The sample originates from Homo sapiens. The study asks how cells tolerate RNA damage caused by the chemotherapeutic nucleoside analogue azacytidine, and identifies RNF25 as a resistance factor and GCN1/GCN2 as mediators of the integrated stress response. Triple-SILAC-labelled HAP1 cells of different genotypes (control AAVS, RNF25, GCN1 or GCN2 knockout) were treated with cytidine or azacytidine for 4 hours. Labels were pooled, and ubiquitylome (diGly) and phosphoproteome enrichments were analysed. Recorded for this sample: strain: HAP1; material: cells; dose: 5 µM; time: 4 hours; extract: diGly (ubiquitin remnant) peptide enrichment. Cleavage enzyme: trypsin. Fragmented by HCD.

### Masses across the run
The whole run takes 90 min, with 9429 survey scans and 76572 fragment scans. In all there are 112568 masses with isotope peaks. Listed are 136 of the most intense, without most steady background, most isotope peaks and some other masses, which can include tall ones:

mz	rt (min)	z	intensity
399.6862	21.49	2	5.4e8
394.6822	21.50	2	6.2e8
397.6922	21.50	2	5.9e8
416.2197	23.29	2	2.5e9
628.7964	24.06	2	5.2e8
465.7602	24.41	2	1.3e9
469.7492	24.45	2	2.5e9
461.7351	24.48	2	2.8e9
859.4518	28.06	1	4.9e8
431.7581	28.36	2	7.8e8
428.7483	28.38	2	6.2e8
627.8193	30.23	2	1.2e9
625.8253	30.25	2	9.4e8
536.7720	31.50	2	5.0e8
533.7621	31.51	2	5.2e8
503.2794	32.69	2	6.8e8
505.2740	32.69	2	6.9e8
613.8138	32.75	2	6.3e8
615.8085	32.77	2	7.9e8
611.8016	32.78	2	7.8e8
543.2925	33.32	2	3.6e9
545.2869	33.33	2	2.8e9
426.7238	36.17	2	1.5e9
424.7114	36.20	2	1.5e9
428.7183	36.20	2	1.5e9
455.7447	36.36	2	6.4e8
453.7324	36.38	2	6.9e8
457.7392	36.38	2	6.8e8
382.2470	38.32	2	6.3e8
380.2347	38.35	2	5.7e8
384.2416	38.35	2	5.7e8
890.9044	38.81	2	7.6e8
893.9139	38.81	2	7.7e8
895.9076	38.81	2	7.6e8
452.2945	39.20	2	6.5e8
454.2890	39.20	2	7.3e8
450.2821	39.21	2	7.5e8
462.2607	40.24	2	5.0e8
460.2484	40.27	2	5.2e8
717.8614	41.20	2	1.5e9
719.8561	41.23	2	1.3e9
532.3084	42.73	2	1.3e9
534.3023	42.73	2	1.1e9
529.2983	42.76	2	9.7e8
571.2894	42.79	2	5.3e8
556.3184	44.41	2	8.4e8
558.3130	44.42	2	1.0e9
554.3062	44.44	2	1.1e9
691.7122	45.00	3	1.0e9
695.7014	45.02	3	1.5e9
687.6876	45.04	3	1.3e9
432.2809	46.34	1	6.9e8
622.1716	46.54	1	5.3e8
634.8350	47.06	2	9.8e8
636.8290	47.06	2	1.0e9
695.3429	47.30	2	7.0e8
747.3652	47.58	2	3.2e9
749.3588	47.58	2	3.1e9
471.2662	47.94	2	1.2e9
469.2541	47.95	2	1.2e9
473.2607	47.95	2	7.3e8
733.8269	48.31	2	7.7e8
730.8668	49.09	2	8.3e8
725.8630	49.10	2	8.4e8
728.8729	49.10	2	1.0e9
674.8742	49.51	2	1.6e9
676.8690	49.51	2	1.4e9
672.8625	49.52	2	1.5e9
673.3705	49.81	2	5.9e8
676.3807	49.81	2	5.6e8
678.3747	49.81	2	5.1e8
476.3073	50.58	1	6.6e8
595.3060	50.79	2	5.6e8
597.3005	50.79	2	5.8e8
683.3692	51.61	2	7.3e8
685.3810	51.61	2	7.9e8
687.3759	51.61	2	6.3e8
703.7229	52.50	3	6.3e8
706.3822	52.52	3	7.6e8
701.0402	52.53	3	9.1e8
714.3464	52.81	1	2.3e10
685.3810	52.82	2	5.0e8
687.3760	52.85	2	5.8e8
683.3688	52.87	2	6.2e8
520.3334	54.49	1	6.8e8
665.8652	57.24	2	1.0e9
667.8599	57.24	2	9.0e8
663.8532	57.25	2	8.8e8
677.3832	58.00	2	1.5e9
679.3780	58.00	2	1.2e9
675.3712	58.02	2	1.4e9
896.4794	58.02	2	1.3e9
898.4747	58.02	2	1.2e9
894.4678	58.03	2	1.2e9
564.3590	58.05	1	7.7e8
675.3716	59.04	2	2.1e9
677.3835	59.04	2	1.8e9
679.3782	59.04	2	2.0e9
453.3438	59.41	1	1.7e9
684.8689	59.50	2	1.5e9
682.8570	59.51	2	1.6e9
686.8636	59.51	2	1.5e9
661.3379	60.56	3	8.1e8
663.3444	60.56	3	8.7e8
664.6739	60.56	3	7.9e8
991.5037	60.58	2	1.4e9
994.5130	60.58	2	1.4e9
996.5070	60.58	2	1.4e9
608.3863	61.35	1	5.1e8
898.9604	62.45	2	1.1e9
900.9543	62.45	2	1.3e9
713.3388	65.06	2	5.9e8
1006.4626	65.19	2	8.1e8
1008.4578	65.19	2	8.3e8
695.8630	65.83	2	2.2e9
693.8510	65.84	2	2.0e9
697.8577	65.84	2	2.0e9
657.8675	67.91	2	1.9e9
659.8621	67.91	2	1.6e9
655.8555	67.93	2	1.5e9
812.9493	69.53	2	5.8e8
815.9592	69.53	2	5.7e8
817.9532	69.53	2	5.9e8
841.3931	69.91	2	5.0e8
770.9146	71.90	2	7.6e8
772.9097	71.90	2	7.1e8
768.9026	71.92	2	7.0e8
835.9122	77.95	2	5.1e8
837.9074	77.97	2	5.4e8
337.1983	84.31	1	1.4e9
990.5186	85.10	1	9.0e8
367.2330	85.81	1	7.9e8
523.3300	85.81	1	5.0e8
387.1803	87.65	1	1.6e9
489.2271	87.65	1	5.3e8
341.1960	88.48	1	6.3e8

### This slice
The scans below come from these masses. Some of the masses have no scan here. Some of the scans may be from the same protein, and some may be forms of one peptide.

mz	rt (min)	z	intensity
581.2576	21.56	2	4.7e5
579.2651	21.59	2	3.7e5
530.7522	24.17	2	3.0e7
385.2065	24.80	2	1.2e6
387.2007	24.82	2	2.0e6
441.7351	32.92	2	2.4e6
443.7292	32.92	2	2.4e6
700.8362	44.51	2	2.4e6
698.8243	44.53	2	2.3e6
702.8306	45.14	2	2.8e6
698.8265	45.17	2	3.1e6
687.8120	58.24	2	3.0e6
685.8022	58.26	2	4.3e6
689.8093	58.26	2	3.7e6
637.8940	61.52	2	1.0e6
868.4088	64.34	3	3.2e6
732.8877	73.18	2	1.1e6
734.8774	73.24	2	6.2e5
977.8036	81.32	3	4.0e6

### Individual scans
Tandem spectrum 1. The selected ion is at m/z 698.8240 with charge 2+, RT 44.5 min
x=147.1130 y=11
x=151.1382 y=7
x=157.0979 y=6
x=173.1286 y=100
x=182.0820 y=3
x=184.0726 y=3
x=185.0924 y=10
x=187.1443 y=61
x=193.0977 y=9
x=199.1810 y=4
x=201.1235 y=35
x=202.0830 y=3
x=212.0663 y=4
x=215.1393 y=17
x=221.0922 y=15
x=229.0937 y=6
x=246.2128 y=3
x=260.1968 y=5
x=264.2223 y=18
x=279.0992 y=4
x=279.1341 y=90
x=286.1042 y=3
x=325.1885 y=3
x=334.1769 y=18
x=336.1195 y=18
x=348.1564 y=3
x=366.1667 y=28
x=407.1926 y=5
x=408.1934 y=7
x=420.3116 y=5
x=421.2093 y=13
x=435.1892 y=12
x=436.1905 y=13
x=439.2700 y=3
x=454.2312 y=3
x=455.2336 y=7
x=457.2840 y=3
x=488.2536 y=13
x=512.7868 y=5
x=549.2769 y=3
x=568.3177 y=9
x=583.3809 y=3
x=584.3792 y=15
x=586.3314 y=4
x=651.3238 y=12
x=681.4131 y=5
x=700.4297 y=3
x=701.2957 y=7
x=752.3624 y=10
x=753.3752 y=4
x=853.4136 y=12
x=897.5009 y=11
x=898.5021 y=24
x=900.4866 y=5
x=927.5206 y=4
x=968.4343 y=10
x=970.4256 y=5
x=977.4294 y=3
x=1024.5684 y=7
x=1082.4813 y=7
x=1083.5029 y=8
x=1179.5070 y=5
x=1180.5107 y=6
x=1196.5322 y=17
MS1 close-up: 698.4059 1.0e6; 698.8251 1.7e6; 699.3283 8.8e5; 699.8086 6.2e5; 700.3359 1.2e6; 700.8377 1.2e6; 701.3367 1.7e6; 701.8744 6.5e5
Marked peaks: y1 at 147.1130, y2 at 260.1968, y3 at 488.2536, y4 at 651.3238, y5 at 752.3624, y6 at 853.4136, y7 at 968.4343, y8 at 1082.4813, y9 at 1196.5322, b2 at 201.1235, y9-NH3 at 1179.5070, a2 at 173.1286, int(TTY-H2O) at 348.1564, int(TTY) at 366.1667, y9-NH3 M+1 at 1180.5107
Peptide call: SINNDTTYC[+125.0477]IK
Confidence in the match: 90%
Protein: Endoribonuclease LACTB2 (LACTB2, Q53H82)

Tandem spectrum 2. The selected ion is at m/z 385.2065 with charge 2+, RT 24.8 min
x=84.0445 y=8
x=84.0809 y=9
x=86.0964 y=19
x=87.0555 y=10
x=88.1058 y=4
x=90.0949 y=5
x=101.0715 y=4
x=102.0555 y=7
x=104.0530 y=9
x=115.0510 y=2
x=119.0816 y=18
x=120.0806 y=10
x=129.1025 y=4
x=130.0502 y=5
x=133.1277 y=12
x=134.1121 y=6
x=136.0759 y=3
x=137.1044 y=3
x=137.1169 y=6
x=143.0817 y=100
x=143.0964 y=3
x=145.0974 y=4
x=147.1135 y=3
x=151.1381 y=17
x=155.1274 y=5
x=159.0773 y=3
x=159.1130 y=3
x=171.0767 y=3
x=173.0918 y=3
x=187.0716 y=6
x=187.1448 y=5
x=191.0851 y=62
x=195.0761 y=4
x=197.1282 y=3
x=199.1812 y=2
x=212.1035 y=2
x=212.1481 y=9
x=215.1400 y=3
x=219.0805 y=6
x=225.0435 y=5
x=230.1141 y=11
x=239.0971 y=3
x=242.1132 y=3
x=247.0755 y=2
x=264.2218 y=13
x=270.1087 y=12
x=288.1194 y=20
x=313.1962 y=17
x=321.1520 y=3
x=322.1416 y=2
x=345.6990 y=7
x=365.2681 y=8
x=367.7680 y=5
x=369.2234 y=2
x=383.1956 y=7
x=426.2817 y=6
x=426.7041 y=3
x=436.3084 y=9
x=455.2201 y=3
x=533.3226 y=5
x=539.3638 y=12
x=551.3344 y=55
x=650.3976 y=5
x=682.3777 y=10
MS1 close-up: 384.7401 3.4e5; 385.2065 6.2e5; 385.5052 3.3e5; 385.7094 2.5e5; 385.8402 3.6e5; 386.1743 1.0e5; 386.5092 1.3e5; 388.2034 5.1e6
Marked peaks: y1 at 151.1381, y2 at 264.2218, y3 at 365.2681, y4 at 436.3084, y5 at 551.3344, y6 at 682.3777, b2 at 219.0805, y1-H2O at 133.1277, y1-NH3 at 134.1121, y5-H2O at 533.3226, a2 at 191.0851, int(DAT-H2O) at 270.1087, int(DAT) at 288.1194, immonium L/I at 86.0964, immonium M at 104.0530
Peptide call: SMDATLK[+4.0251]
Confidence in the match: 99%
Protein: Charged multivesicular body protein 1b (CHMP1B, Q7LBR1)

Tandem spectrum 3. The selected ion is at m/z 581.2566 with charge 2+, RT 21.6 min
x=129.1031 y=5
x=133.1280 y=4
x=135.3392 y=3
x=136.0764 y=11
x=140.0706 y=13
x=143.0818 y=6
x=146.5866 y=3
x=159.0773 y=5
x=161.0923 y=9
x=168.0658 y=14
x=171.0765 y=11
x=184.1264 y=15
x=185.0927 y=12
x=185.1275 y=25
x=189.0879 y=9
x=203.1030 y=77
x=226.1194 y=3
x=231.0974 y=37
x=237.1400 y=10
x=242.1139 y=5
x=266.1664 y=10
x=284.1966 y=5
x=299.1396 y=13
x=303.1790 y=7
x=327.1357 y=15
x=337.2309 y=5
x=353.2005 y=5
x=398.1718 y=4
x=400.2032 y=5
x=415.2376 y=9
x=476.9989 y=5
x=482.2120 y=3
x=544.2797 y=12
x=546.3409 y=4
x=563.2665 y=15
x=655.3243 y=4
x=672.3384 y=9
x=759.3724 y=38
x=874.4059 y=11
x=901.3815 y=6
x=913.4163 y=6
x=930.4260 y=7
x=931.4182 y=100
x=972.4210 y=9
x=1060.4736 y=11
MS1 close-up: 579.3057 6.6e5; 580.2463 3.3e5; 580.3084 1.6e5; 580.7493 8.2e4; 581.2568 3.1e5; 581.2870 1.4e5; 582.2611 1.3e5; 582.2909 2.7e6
Marked peaks: y1 at 185.1275, y2 at 284.1966, y3 at 415.2376, y4 at 544.2797, y5 at 672.3384, y6 at 759.3724, y7 at 874.4059, y8 at 931.4182, b2 at 231.0974, y8-H2O at 913.4163, a2 at 203.1030
Peptide call: TEGDSQEMVR[+10.0083]
Confidence in the match: 99%
Protein: Inhibitor of nuclear factor kappa-B kinase subunit beta (IKBKB, O14920)

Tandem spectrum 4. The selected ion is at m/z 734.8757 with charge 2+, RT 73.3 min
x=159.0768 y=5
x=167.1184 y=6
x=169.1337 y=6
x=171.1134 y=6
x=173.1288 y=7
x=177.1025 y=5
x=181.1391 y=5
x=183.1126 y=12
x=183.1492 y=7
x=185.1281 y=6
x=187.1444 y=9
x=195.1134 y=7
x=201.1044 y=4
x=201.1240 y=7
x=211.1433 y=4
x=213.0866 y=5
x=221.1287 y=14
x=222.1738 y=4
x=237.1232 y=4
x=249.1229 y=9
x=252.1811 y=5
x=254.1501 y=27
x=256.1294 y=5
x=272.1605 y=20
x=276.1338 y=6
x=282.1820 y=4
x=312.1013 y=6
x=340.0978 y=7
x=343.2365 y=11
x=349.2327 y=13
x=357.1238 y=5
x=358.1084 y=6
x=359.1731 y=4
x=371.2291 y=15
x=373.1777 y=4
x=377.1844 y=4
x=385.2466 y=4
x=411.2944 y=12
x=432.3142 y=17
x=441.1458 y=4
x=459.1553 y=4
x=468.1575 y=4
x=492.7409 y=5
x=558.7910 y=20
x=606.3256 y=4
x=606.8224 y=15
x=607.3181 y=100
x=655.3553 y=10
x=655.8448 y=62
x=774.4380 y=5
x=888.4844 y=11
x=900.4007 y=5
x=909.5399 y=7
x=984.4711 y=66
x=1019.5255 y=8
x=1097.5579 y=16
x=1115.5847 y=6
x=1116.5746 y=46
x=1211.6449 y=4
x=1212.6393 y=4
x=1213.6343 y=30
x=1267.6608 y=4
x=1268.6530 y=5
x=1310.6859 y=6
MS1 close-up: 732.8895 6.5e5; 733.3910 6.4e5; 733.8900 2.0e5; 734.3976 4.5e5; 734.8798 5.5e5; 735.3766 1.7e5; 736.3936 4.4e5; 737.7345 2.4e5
Marked peaks: y1 at 185.1281, y3 at 411.2944, y6 at 774.4380, y7 at 888.4844, y8 at 1019.5255, y9 at 1116.5746, y9²⁺ at 558.7910, y10 at 1213.6343, y10²⁺ at 607.3181, y11 at 1310.6859, y11²⁺ at 655.8448, b2 at 159.0768, b3 at 256.1294, y1-H2O at 167.1184, int(PP) at 195.1134, int(FT-CO) at 221.1287, int(FT) at 249.1229
Peptide call: SAPPPMNFTDLLR[+10.0083]
Confidence in the match: 99%
Protein: Protein SPT2 homolog (SPTY2D1, Q68D10)

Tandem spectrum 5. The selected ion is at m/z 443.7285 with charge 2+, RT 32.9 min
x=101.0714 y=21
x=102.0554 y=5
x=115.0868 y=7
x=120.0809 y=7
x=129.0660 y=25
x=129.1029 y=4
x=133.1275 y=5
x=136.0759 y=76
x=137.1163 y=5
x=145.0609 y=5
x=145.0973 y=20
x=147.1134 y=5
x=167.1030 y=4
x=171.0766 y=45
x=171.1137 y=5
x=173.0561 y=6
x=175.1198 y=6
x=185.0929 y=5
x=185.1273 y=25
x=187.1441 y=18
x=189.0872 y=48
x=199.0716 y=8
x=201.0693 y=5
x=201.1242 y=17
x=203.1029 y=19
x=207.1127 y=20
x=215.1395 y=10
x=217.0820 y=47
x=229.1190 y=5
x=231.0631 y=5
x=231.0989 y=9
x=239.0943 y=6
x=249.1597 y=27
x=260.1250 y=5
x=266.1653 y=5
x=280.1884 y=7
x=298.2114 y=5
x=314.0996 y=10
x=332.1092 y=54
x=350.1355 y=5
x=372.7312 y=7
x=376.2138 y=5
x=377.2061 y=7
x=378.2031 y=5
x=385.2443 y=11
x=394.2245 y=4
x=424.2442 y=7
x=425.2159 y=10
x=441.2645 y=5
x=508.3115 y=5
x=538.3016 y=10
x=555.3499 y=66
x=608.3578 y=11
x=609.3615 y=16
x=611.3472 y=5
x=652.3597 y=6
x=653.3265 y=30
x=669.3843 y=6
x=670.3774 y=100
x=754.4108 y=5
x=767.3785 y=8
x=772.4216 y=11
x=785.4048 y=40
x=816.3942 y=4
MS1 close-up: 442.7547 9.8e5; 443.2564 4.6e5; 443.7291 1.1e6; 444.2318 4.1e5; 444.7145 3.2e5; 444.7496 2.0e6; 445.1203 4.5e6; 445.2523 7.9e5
Marked peaks: y1 at 185.1273, y2 at 298.2114, y3 at 385.2443, y5 at 555.3499, y6 at 670.3774, y7 at 785.4048, b2 at 217.0820, b3 at 332.1092, y6-H2O at 652.3597, b2-H2O at 199.0716, b3-H2O at 314.0996, a2 at 189.0872, int(GS) at 145.0609, int(LG) at 171.1137, int(SL) at 201.1242, int(DL) at 229.1190, int(DD) at 231.0631
Peptide call: TDDLGSLR[+10.0083]
Confidence in the match: 99%
Protein: Ras GTPase-activating protein 2 (RASA2, Q15283)

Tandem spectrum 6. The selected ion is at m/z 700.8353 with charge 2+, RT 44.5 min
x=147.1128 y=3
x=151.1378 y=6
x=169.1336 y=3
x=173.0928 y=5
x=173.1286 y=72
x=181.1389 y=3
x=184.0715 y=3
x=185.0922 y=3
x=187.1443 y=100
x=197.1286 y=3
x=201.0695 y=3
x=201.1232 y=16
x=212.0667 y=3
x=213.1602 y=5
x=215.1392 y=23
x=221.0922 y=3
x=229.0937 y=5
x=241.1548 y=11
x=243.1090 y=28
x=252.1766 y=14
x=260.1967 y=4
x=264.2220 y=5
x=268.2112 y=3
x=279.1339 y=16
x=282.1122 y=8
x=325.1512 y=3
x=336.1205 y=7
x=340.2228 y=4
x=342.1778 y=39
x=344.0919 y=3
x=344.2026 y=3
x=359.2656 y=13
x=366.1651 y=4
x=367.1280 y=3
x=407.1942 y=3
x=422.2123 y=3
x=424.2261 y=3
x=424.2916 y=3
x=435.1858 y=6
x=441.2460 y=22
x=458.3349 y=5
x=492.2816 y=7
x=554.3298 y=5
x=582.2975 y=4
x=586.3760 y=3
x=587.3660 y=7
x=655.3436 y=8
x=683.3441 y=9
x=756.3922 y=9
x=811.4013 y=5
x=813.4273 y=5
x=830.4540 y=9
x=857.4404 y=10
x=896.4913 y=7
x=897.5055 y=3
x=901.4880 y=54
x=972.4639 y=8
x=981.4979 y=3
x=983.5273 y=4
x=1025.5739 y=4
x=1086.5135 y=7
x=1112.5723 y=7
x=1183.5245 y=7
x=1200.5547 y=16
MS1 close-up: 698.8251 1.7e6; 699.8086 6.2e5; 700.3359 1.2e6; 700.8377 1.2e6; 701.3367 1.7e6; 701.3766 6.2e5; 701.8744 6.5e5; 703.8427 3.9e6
Compared with scan 1, the neutral mass is about 4.02 Da heavier. The peaks in common include scan 1's b2. Shifted by that mass: scan 1's y1 to 151.1378, y2 to 264.2220, y3 to 492.2816, y4 to 655.3436, y5 to 756.3922.
Marked peaks: y1 at 151.1378, y2 at 264.2220, y3 at 492.2816, y4 at 655.3436, y5 at 756.3922, y6 at 857.4404, y7 at 972.4639, y8 at 1086.5135, y9 at 1200.5547, b2 at 201.1232, y9-NH3 at 1183.5245, a2 at 173.1286, int(INN) at 342.1778, int(TTY) at 366.1651
Peptide call: SINNDTTYC[+125.0477]IK[+4.0251]
Confidence in the match: 90%
Protein: Endoribonuclease LACTB2 (LACTB2, Q53H82)

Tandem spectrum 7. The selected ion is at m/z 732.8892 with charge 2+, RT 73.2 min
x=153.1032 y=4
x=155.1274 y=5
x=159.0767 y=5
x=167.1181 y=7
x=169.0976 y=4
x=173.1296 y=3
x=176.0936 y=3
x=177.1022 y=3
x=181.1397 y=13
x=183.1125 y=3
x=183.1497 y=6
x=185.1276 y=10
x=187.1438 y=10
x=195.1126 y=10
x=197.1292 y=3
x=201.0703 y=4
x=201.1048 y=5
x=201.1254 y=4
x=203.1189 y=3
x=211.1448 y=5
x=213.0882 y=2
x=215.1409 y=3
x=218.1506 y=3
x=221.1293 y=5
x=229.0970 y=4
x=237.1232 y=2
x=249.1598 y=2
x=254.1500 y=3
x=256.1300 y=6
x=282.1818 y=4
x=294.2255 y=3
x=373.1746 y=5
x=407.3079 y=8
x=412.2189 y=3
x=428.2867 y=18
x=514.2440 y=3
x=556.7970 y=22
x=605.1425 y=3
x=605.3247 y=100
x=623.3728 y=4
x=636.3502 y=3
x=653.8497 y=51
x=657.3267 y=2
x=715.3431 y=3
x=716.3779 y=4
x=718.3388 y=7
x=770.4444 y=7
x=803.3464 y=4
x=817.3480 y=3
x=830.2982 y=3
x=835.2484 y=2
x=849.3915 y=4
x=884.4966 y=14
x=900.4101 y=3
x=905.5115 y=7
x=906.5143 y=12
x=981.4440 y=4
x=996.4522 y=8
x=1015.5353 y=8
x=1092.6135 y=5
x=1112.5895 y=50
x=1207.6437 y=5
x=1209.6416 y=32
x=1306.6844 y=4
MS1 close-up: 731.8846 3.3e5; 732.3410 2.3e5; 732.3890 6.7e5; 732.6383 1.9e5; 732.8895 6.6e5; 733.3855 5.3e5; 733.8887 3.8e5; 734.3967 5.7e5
Compared with scan 4, this peptide measures about 3.97 Da lighter. Recurring here: that scan's b2 and b3. Shifted by that mass, divided by the ion's charge: scan 4's y7 to 884.4966, y8 to 1015.5353, y9 to 1112.5895, y9²⁺ to 556.7970, y10 to 1209.6416.
Marked peaks: y1 at 181.1397, y2 at 294.2255, y3 at 407.3079, y6 at 770.4444, y7 at 884.4966, y8 at 1015.5353, y9 at 1112.5895, y9²⁺ at 556.7970, y10 at 1209.6416, y10²⁺ at 605.3247, y11 at 1306.6844, y11²⁺ at 653.8497, b2 at 159.0767, b3 at 256.1300, int(PP-CO) at 167.1181, int(AP) at 169.0976, int(PP) at 195.1126
Peptide call: SAPPPMNFTDLLR[+6.0201]
Confidence in the match: 99%
Protein: Protein SPT2 homolog (SPTY2D1, Q68D10)

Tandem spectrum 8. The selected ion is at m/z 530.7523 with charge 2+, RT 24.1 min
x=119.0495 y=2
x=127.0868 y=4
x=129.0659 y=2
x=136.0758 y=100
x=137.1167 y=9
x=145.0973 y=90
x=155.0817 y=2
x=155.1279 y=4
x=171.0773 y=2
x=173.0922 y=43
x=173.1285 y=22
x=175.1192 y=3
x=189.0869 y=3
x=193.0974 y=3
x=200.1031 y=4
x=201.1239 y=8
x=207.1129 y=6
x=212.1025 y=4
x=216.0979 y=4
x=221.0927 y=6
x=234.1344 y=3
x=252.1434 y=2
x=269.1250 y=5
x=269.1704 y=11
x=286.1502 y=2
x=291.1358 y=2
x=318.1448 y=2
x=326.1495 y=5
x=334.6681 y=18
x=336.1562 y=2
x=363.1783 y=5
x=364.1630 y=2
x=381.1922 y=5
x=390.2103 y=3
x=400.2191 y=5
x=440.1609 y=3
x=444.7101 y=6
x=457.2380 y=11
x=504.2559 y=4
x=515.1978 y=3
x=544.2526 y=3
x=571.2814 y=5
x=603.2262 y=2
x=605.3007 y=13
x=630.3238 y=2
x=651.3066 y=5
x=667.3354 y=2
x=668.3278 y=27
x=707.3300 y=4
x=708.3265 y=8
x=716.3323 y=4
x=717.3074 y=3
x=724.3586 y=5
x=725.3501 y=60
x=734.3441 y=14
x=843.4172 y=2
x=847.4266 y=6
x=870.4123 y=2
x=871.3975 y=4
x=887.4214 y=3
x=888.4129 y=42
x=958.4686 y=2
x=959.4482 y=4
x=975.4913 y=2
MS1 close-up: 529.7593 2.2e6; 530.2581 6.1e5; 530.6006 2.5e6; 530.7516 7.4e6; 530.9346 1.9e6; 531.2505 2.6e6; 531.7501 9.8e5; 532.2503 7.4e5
Marked peaks: -
Peptide call: no peptide assigned

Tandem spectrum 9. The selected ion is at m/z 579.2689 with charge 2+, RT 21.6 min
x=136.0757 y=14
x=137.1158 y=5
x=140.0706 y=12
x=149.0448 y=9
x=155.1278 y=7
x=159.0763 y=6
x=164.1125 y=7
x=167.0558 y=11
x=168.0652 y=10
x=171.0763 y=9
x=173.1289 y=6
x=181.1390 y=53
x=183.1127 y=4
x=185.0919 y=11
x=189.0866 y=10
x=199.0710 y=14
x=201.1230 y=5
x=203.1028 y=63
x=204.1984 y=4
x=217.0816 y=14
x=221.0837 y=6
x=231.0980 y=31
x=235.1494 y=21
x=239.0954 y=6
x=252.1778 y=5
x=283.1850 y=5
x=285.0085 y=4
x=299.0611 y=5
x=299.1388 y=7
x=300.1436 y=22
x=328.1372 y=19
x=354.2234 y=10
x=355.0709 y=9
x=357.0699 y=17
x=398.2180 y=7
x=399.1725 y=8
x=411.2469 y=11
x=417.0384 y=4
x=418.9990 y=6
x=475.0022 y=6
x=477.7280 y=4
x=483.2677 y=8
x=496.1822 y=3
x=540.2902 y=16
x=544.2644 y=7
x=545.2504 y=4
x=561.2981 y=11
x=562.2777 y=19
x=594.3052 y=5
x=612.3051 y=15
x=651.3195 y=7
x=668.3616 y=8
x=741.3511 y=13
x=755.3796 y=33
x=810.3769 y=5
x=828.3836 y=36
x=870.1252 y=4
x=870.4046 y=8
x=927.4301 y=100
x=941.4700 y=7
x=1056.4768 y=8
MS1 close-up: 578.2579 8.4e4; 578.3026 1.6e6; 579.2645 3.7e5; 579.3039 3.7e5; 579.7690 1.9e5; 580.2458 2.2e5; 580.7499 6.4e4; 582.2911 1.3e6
Relative to scan 3, the neutral mass is about 3.98 Da lighter. Shared peaks include scan 3's b2. Moved by the same mass: scan 3's y6 to 755.3796, y8 to 927.4301.
Marked peaks: y1 at 181.1390, y3 at 411.2469, y4 at 540.2902, y6 at 755.3796, y7 at 870.4046, y8 at 927.4301, y9 at 1056.4768, b2 at 231.0980, y1-NH3 at 164.1125, y5-NH3 at 651.3195, a2 at 203.1028
Peptide call: TEGDSQEMVR[+6.0201]
Confidence in the match: 90%
Protein: Inhibitor of nuclear factor kappa-B kinase subunit beta (IKBKB, O14920)

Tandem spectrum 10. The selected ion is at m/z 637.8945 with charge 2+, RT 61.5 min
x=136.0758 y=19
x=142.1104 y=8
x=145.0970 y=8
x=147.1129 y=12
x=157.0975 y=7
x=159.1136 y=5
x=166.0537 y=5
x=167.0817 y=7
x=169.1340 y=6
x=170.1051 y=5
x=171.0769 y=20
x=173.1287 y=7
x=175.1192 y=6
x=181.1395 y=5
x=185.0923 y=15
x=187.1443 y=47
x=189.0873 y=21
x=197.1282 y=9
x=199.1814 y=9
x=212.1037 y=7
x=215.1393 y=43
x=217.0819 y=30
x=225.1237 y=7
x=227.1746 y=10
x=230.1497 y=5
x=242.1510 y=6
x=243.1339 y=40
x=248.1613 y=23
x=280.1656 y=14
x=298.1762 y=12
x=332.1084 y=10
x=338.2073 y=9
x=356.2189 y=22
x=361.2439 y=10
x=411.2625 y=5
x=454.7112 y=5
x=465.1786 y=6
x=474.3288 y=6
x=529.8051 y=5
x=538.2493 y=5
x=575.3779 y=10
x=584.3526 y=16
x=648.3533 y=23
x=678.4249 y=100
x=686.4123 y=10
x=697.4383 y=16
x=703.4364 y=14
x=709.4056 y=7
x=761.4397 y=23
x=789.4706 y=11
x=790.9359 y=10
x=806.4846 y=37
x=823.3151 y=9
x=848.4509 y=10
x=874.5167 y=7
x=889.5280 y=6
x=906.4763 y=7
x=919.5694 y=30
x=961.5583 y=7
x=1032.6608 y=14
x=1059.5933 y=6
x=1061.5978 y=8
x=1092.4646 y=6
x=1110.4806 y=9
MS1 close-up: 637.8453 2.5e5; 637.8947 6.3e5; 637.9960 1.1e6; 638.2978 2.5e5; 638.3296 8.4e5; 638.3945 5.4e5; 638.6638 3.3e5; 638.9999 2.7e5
Marked peaks: y1 at 181.1395, y6 at 678.4249, y7 at 806.4846, y8 at 919.5694, y9 at 1032.6608, b2 at 243.1339, b3 at 356.2189, b2-H2O at 225.1237, b3-H2O at 338.2073, a2 at 215.1393, int(PVT-H2O) at 280.1656, int(PVT) at 298.1762, int(PVTI) at 411.2625
Peptide call: ELLLQPVTISR[+6.0201]
Confidence in the match: 99%
Protein: Actin-related protein 2/3 complex subunit 4 (ARPC4, P59998)

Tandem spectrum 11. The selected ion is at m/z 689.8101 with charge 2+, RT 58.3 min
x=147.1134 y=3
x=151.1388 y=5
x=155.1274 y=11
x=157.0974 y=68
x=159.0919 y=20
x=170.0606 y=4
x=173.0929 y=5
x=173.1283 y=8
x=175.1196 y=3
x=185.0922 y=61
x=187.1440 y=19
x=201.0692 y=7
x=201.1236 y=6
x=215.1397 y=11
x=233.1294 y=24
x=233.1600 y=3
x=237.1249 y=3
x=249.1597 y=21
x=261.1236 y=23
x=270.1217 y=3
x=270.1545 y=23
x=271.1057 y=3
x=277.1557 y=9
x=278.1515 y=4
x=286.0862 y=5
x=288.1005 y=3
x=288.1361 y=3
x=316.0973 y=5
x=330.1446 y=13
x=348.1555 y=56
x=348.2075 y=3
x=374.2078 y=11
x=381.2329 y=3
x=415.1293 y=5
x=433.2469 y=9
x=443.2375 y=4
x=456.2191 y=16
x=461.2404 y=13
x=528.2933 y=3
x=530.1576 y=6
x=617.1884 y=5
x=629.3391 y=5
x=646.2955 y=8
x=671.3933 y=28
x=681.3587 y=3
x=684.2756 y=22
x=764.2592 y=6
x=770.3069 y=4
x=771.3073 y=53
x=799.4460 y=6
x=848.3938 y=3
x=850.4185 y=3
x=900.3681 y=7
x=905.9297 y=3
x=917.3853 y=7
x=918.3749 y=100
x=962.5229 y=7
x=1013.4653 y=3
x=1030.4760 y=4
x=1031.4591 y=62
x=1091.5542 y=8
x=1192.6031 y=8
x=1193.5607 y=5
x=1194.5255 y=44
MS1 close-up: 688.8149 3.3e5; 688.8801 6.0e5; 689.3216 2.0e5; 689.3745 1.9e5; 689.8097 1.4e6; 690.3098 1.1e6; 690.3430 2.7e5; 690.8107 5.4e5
Marked peaks: y1 at 155.1274, y2 at 270.1545, y4 at 456.2191, y5 at 684.2756, y6 at 771.3073, y7 at 918.3749, y8 at 1031.4591, y9 at 1194.5255, y10²⁺ at 646.2955, b2 at 185.0922, b3 at 348.1555, b4 at 461.2404, y7-H2O at 900.3681, b3-H2O at 330.1446, a2 at 157.0974, a4 at 433.2469, int(PY-CO) at 233.1294, int(YL-CO) at 249.1597, int(PY) at 261.1236, int(YL) at 277.1557, int(C[+125.0477]G) at 286.0862, int(SC[+125.0477]-CO) at 288.1005, int(SC[+125.0477]) at 316.0973, int(PYL) at 374.2078, int(C[+125.0477]GE) at 415.1293, int(C[+125.0477]GED) at 530.1576
Peptide call: SPYLFSC[+125.0477]GEDK[+8.0142]
Confidence in the match: 90%
Protein: Pleiotropic regulator 1 (PLRG1, O43660)

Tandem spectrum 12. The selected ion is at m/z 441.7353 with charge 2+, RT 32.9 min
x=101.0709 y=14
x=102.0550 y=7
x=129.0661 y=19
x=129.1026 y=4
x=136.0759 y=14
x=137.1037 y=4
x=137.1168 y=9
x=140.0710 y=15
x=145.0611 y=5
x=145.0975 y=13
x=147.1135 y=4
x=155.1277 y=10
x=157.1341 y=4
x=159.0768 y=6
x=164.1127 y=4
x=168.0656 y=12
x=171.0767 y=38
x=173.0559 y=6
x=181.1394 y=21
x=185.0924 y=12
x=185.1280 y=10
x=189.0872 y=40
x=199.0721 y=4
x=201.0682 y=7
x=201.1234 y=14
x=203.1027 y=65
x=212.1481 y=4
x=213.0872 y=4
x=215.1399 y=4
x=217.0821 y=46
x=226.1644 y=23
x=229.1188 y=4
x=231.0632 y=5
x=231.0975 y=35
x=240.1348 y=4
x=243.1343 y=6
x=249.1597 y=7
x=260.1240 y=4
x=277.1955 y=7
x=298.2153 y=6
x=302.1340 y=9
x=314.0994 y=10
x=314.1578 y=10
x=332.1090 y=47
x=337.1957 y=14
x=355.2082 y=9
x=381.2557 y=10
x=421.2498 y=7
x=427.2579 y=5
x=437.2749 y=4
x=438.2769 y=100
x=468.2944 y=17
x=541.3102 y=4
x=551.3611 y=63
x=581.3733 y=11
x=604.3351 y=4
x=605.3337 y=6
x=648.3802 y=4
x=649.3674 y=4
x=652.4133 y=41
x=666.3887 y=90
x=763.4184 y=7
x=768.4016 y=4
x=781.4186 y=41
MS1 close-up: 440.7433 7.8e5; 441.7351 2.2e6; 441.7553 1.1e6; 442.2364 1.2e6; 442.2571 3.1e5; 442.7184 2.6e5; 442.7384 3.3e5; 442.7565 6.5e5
Compared with scan 5, this peptide measures about 3.99 Da lighter. Recurring here: that scan's b2 and b3. Moved by the same mass: scan 5's y1 to 181.1394, y3 to 381.2557, y5 to 551.3611, y6 to 666.3887, y7 to 781.4186.
Marked peaks: y1 at 181.1394, y3 at 381.2557, y4 at 438.2769, y5 at 551.3611, y6 at 666.3887, y7 at 781.4186, b2 at 217.0821, b3 at 332.1090, y1-NH3 at 164.1127, y2-NH3 at 277.1955, y4-NH3 at 421.2498, y6-H2O at 648.3802, y6-NH3 at 649.3674, b2-H2O at 199.0721, b3-H2O at 314.0994, a2 at 189.0872, int(GS) at 145.0611, int(SL) at 201.1234, int(DL) at 229.1188, int(DD) at 231.0632
Peptide call: TDDLGSLR[+6.0201]
Confidence in the match: 99%
Protein: Ras GTPase-activating protein 2 (RASA2, Q15283)

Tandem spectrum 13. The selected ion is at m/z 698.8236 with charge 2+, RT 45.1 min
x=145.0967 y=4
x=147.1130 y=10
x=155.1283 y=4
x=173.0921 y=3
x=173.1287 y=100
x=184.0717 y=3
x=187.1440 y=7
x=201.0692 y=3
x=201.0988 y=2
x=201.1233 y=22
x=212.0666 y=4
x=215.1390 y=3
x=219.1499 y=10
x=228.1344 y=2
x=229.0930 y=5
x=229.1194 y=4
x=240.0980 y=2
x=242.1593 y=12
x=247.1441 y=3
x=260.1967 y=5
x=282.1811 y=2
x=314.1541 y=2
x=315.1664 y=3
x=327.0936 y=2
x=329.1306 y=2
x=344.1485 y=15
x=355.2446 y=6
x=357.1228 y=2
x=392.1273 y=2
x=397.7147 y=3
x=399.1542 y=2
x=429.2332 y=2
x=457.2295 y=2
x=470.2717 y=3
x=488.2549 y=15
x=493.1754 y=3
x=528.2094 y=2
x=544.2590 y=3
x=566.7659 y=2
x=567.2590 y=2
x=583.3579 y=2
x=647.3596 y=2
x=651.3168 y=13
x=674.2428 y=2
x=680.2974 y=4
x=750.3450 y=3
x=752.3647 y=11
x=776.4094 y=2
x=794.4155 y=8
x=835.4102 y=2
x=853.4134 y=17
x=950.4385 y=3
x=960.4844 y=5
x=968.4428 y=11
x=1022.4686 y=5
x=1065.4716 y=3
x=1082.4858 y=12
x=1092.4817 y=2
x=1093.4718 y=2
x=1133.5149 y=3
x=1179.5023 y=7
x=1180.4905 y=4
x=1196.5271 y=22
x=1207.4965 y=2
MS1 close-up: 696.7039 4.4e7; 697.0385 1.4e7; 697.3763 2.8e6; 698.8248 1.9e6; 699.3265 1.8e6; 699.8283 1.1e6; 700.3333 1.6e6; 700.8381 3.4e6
Same precursor as scan 1. Shared peaks include scan 1's y2, y3, y4, y5, y6, y7, y8 and y9.
Marked peaks: y1 at 147.1130, y2 at 260.1967, y3 at 488.2549, y4 at 651.3168, y5 at 752.3647, y6 at 853.4134, y7 at 968.4428, y8 at 1082.4858, y9 at 1196.5271, b2 at 201.1233, b3 at 315.1664, y6-H2O at 835.4102, y7-H2O at 950.4385, y9-NH3 at 1179.5023, a2 at 173.1287, int(NN-CO) at 201.0988, int(IN) at 228.1344, int(NN) at 229.0930, int(YC[+125.0477]) at 392.1273, int(TYC[+125.0477]) at 493.1754
Peptide call: SINNDTTYC[+125.0477]IK
Confidence in the match: 90%
Protein: Endoribonuclease LACTB2 (LACTB2, Q53H82)

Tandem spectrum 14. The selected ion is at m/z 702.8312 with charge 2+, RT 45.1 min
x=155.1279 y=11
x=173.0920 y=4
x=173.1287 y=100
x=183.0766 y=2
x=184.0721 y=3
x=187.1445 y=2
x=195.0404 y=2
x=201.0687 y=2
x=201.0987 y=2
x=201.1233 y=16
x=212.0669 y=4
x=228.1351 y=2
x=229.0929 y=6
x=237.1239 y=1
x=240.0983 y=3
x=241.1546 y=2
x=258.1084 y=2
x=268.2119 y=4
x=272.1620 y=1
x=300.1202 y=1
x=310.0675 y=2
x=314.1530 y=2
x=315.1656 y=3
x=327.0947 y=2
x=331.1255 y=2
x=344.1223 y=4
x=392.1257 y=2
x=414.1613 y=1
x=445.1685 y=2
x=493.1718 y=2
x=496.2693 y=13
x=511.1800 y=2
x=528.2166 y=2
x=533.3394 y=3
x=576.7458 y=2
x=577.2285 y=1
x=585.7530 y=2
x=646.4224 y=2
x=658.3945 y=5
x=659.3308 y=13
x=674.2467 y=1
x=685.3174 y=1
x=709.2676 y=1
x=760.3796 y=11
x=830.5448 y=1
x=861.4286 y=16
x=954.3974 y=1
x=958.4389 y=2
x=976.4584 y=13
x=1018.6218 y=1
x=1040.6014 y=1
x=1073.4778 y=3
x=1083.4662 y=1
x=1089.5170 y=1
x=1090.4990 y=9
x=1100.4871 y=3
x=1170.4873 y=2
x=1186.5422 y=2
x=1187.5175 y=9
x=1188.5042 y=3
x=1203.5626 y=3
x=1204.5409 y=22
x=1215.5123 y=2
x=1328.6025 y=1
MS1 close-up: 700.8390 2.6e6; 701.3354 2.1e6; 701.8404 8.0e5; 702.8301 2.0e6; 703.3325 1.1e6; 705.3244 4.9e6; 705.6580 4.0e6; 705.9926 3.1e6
Compared with scan 1, the neutral mass is about 8.01 Da heavier. The peaks in common include that scan's b2. Shifted by that mass: scan 1's y1 to 155.1279, y2 to 268.2119, y3 to 496.2693, y4 to 659.3308, y5 to 760.3796.
Marked peaks: y1 at 155.1279, y2 at 268.2119, y3 at 496.2693, y4 at 659.3308, y5 at 760.3796, y6 at 861.4286, y7 at 976.4584, y8 at 1090.4990, y9 at 1204.5409, b2 at 201.1233, b3 at 315.1656, y7-H2O at 958.4389, y8-NH3 at 1073.4778, y9-H2O at 1186.5422, y9-NH3 at 1187.5175, a2 at 173.1287, int(NN-CO) at 201.0987, int(IN) at 228.1351, int(NN) at 229.0929, int(NDT) at 331.1255, int(NND) at 344.1223, int(YC[+125.0477]) at 392.1257, int(NNDT) at 445.1685
Peptide call: SINNDTTYC[+125.0477]IK[+8.0142]
Confidence in the match: 90%
Protein: Endoribonuclease LACTB2 (LACTB2, Q53H82)

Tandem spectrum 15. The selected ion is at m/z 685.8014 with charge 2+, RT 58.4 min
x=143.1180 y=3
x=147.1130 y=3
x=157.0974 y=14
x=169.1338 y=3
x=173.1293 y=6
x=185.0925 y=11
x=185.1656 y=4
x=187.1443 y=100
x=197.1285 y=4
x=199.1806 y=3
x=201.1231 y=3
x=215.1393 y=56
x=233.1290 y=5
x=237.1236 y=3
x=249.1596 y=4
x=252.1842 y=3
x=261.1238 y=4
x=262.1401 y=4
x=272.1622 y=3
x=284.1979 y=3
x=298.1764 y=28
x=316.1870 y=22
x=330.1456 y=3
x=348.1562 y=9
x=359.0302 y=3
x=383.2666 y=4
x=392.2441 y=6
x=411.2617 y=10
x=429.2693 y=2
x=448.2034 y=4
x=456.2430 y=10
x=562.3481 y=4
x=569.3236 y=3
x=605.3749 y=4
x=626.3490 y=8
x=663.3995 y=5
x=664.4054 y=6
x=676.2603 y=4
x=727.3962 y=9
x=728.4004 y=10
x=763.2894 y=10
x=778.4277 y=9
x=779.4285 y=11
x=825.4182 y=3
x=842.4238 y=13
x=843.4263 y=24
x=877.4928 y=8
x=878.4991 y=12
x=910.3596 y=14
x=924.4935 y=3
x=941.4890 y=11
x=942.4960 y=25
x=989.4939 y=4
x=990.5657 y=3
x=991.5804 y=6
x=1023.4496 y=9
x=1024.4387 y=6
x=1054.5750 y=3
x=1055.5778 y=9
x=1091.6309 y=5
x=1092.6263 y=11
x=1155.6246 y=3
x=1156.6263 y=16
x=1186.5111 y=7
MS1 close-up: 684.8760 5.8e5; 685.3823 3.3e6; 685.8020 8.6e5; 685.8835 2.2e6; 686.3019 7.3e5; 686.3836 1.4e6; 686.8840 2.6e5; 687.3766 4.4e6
Relative to scan 11, the neutral mass is about 8.02 Da lighter. Shared peaks include scan 11's b2 and b3. Moved by the same mass: scan 11's y1 to 147.1130, y2 to 262.1401, y4 to 448.2034, y5 to 676.2603, y6 to 763.2894.
Marked peaks: y1 at 147.1130, y2 at 262.1401, y4 at 448.2034, y5 at 676.2603, y6 at 763.2894, y7 at 910.3596, y8 at 1023.4496, y9 at 1186.5111, b2 at 185.0925, b3 at 348.1562, b3-H2O at 330.1456, a2 at 157.0974
Peptide call: SPYLFSC[+125.0477]GEDK
Confidence in the match: 90%
Protein: Pleiotropic regulator 1 (PLRG1, O43660)

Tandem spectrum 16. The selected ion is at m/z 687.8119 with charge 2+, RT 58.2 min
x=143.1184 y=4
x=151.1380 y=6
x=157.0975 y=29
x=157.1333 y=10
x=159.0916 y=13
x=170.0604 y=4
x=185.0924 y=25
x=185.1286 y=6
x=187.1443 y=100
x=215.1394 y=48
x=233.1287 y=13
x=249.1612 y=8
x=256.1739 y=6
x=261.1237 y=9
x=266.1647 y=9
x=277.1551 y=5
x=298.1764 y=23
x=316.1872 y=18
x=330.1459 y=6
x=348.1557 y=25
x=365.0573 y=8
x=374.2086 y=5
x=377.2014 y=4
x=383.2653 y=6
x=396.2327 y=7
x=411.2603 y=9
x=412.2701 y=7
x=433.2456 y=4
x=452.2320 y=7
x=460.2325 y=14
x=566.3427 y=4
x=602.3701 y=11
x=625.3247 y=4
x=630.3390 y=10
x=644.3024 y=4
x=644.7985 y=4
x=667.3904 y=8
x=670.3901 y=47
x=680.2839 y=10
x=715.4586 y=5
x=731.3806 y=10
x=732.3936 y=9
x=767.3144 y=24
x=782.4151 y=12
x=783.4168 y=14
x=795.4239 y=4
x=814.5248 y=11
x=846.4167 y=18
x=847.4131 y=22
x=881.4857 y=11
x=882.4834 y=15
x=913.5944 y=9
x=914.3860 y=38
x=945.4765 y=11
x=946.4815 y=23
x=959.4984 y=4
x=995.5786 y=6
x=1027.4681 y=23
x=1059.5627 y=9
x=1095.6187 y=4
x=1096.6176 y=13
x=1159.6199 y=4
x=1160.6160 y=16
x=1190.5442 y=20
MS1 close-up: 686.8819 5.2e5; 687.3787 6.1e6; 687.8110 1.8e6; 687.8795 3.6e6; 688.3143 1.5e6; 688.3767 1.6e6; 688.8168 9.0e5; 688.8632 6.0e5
Against scan 15, this peptide measures about 4.02 Da heavier. Recurring here: that scan's b2 and b3. Moved by the same mass: scan 15's y1 to 151.1380, y2 to 266.1647, y4 to 452.2320, y5 to 680.2839, y6 to 767.3144.
Marked peaks: y1 at 151.1380, y2 at 266.1647, y4 at 452.2320, y5 at 680.2839, y6 at 767.3144, y7 at 914.3860, y8 at 1027.4681, y9 at 1190.5442, y10²⁺ at 644.3024, b2 at 185.0924, b3 at 348.1557, y3-H2O at 377.2014, b3-H2O at 330.1459, a2 at 157.0975, int(PYL) at 374.2086, y10²⁺ M+1 at 644.7985
Peptide call: SPYLFSC[+125.0477]GEDK[+4.0251]
Confidence in the match: 90%
Protein: Pleiotropic regulator 1 (PLRG1, O43660)

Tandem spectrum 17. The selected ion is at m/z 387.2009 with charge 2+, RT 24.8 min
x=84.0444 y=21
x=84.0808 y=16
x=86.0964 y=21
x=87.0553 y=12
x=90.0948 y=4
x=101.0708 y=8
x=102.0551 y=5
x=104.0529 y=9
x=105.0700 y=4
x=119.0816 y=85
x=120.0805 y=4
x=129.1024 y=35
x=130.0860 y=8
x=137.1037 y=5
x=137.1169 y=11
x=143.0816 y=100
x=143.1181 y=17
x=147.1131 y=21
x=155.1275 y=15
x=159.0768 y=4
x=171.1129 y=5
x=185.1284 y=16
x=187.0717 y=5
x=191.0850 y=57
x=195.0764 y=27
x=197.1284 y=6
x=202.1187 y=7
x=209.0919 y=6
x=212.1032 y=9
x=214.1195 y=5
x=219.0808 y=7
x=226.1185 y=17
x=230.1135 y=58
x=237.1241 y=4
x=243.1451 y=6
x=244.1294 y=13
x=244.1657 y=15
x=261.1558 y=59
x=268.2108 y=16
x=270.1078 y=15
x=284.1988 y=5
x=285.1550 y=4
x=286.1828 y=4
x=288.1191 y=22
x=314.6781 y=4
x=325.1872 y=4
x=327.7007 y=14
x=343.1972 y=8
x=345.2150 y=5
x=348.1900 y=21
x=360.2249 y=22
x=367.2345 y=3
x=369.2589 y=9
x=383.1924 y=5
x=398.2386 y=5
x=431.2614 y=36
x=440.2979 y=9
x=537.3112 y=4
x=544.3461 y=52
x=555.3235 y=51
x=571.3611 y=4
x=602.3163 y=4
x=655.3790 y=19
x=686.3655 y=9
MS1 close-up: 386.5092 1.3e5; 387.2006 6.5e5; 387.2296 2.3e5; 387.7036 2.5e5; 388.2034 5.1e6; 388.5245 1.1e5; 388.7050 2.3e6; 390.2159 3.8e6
Against scan 2, the neutral mass is about 3.99 Da heavier. Recurring here: that scan's b2. Shifted by that mass: scan 2's y1 to 155.1275, y2 to 268.2108, y3 to 369.2589, y4 to 440.2979, y5 to 555.3235.
Marked peaks: y1 at 155.1275, y2 at 268.2108, y3 at 369.2589, y4 at 440.2979, y5 at 555.3235, y6 at 686.3655, b2 at 219.0808, y1-H2O at 137.1169, y5-H2O at 537.3112, a2 at 191.0850, immonium L/I at 86.0964, immonium M at 104.0529
Peptide call: SMDATLK[+8.0142]
Confidence in the match: 95%
Protein: Charged multivesicular body protein 1b (CHMP1B, Q7LBR1)

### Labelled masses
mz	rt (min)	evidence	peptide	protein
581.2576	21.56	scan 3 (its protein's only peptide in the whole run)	TEGDSQEMVR[+10.0083]	IKBKB (rests on one peptide)
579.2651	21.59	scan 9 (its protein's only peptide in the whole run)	TEGDSQEMVR[+6.0201]	IKBKB (rests on one peptide)
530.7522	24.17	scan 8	unknown	-
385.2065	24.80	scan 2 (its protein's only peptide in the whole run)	SMDATLK[+4.0251]	CHMP1B (rests on one peptide)
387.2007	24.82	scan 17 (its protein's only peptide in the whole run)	SMDATLK[+8.0142]	CHMP1B (rests on one peptide)
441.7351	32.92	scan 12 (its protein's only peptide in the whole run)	TDDLGSLR[+6.0201]	RASA2 (rests on one peptide)
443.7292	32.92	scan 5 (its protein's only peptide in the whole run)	TDDLGSLR[+10.0083]	RASA2 (rests on one peptide)
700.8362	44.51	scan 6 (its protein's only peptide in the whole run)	SINNDTTYC[+125.0477]IK[+4.0251]	LACTB2 (rests on one peptide)
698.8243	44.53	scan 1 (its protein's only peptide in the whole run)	SINNDTTYC[+125.0477]IK	LACTB2 (rests on one peptide)
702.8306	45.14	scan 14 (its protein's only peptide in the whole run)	SINNDTTYC[+125.0477]IK[+8.0142]	LACTB2 (rests on one peptide)
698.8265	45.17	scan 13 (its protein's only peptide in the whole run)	SINNDTTYC[+125.0477]IK	LACTB2 (rests on one peptide)
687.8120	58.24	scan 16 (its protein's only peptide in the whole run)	SPYLFSC[+125.0477]GEDK[+4.0251]	PLRG1 (rests on one peptide)
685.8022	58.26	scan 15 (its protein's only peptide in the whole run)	SPYLFSC[+125.0477]GEDK	PLRG1 (rests on one peptide)
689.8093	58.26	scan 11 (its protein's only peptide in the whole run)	SPYLFSC[+125.0477]GEDK[+8.0142]	PLRG1 (rests on one peptide)
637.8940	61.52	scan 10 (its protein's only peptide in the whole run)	ELLLQPVTISR[+6.0201]	ARPC4 (rests on one peptide)
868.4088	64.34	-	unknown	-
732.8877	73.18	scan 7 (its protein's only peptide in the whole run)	SAPPPMNFTDLLR[+6.0201]	SPTY2D1 (rests on one peptide)
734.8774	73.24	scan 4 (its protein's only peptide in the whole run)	SAPPPMNFTDLLR[+10.0083]	SPTY2D1 (rests on one peptide)
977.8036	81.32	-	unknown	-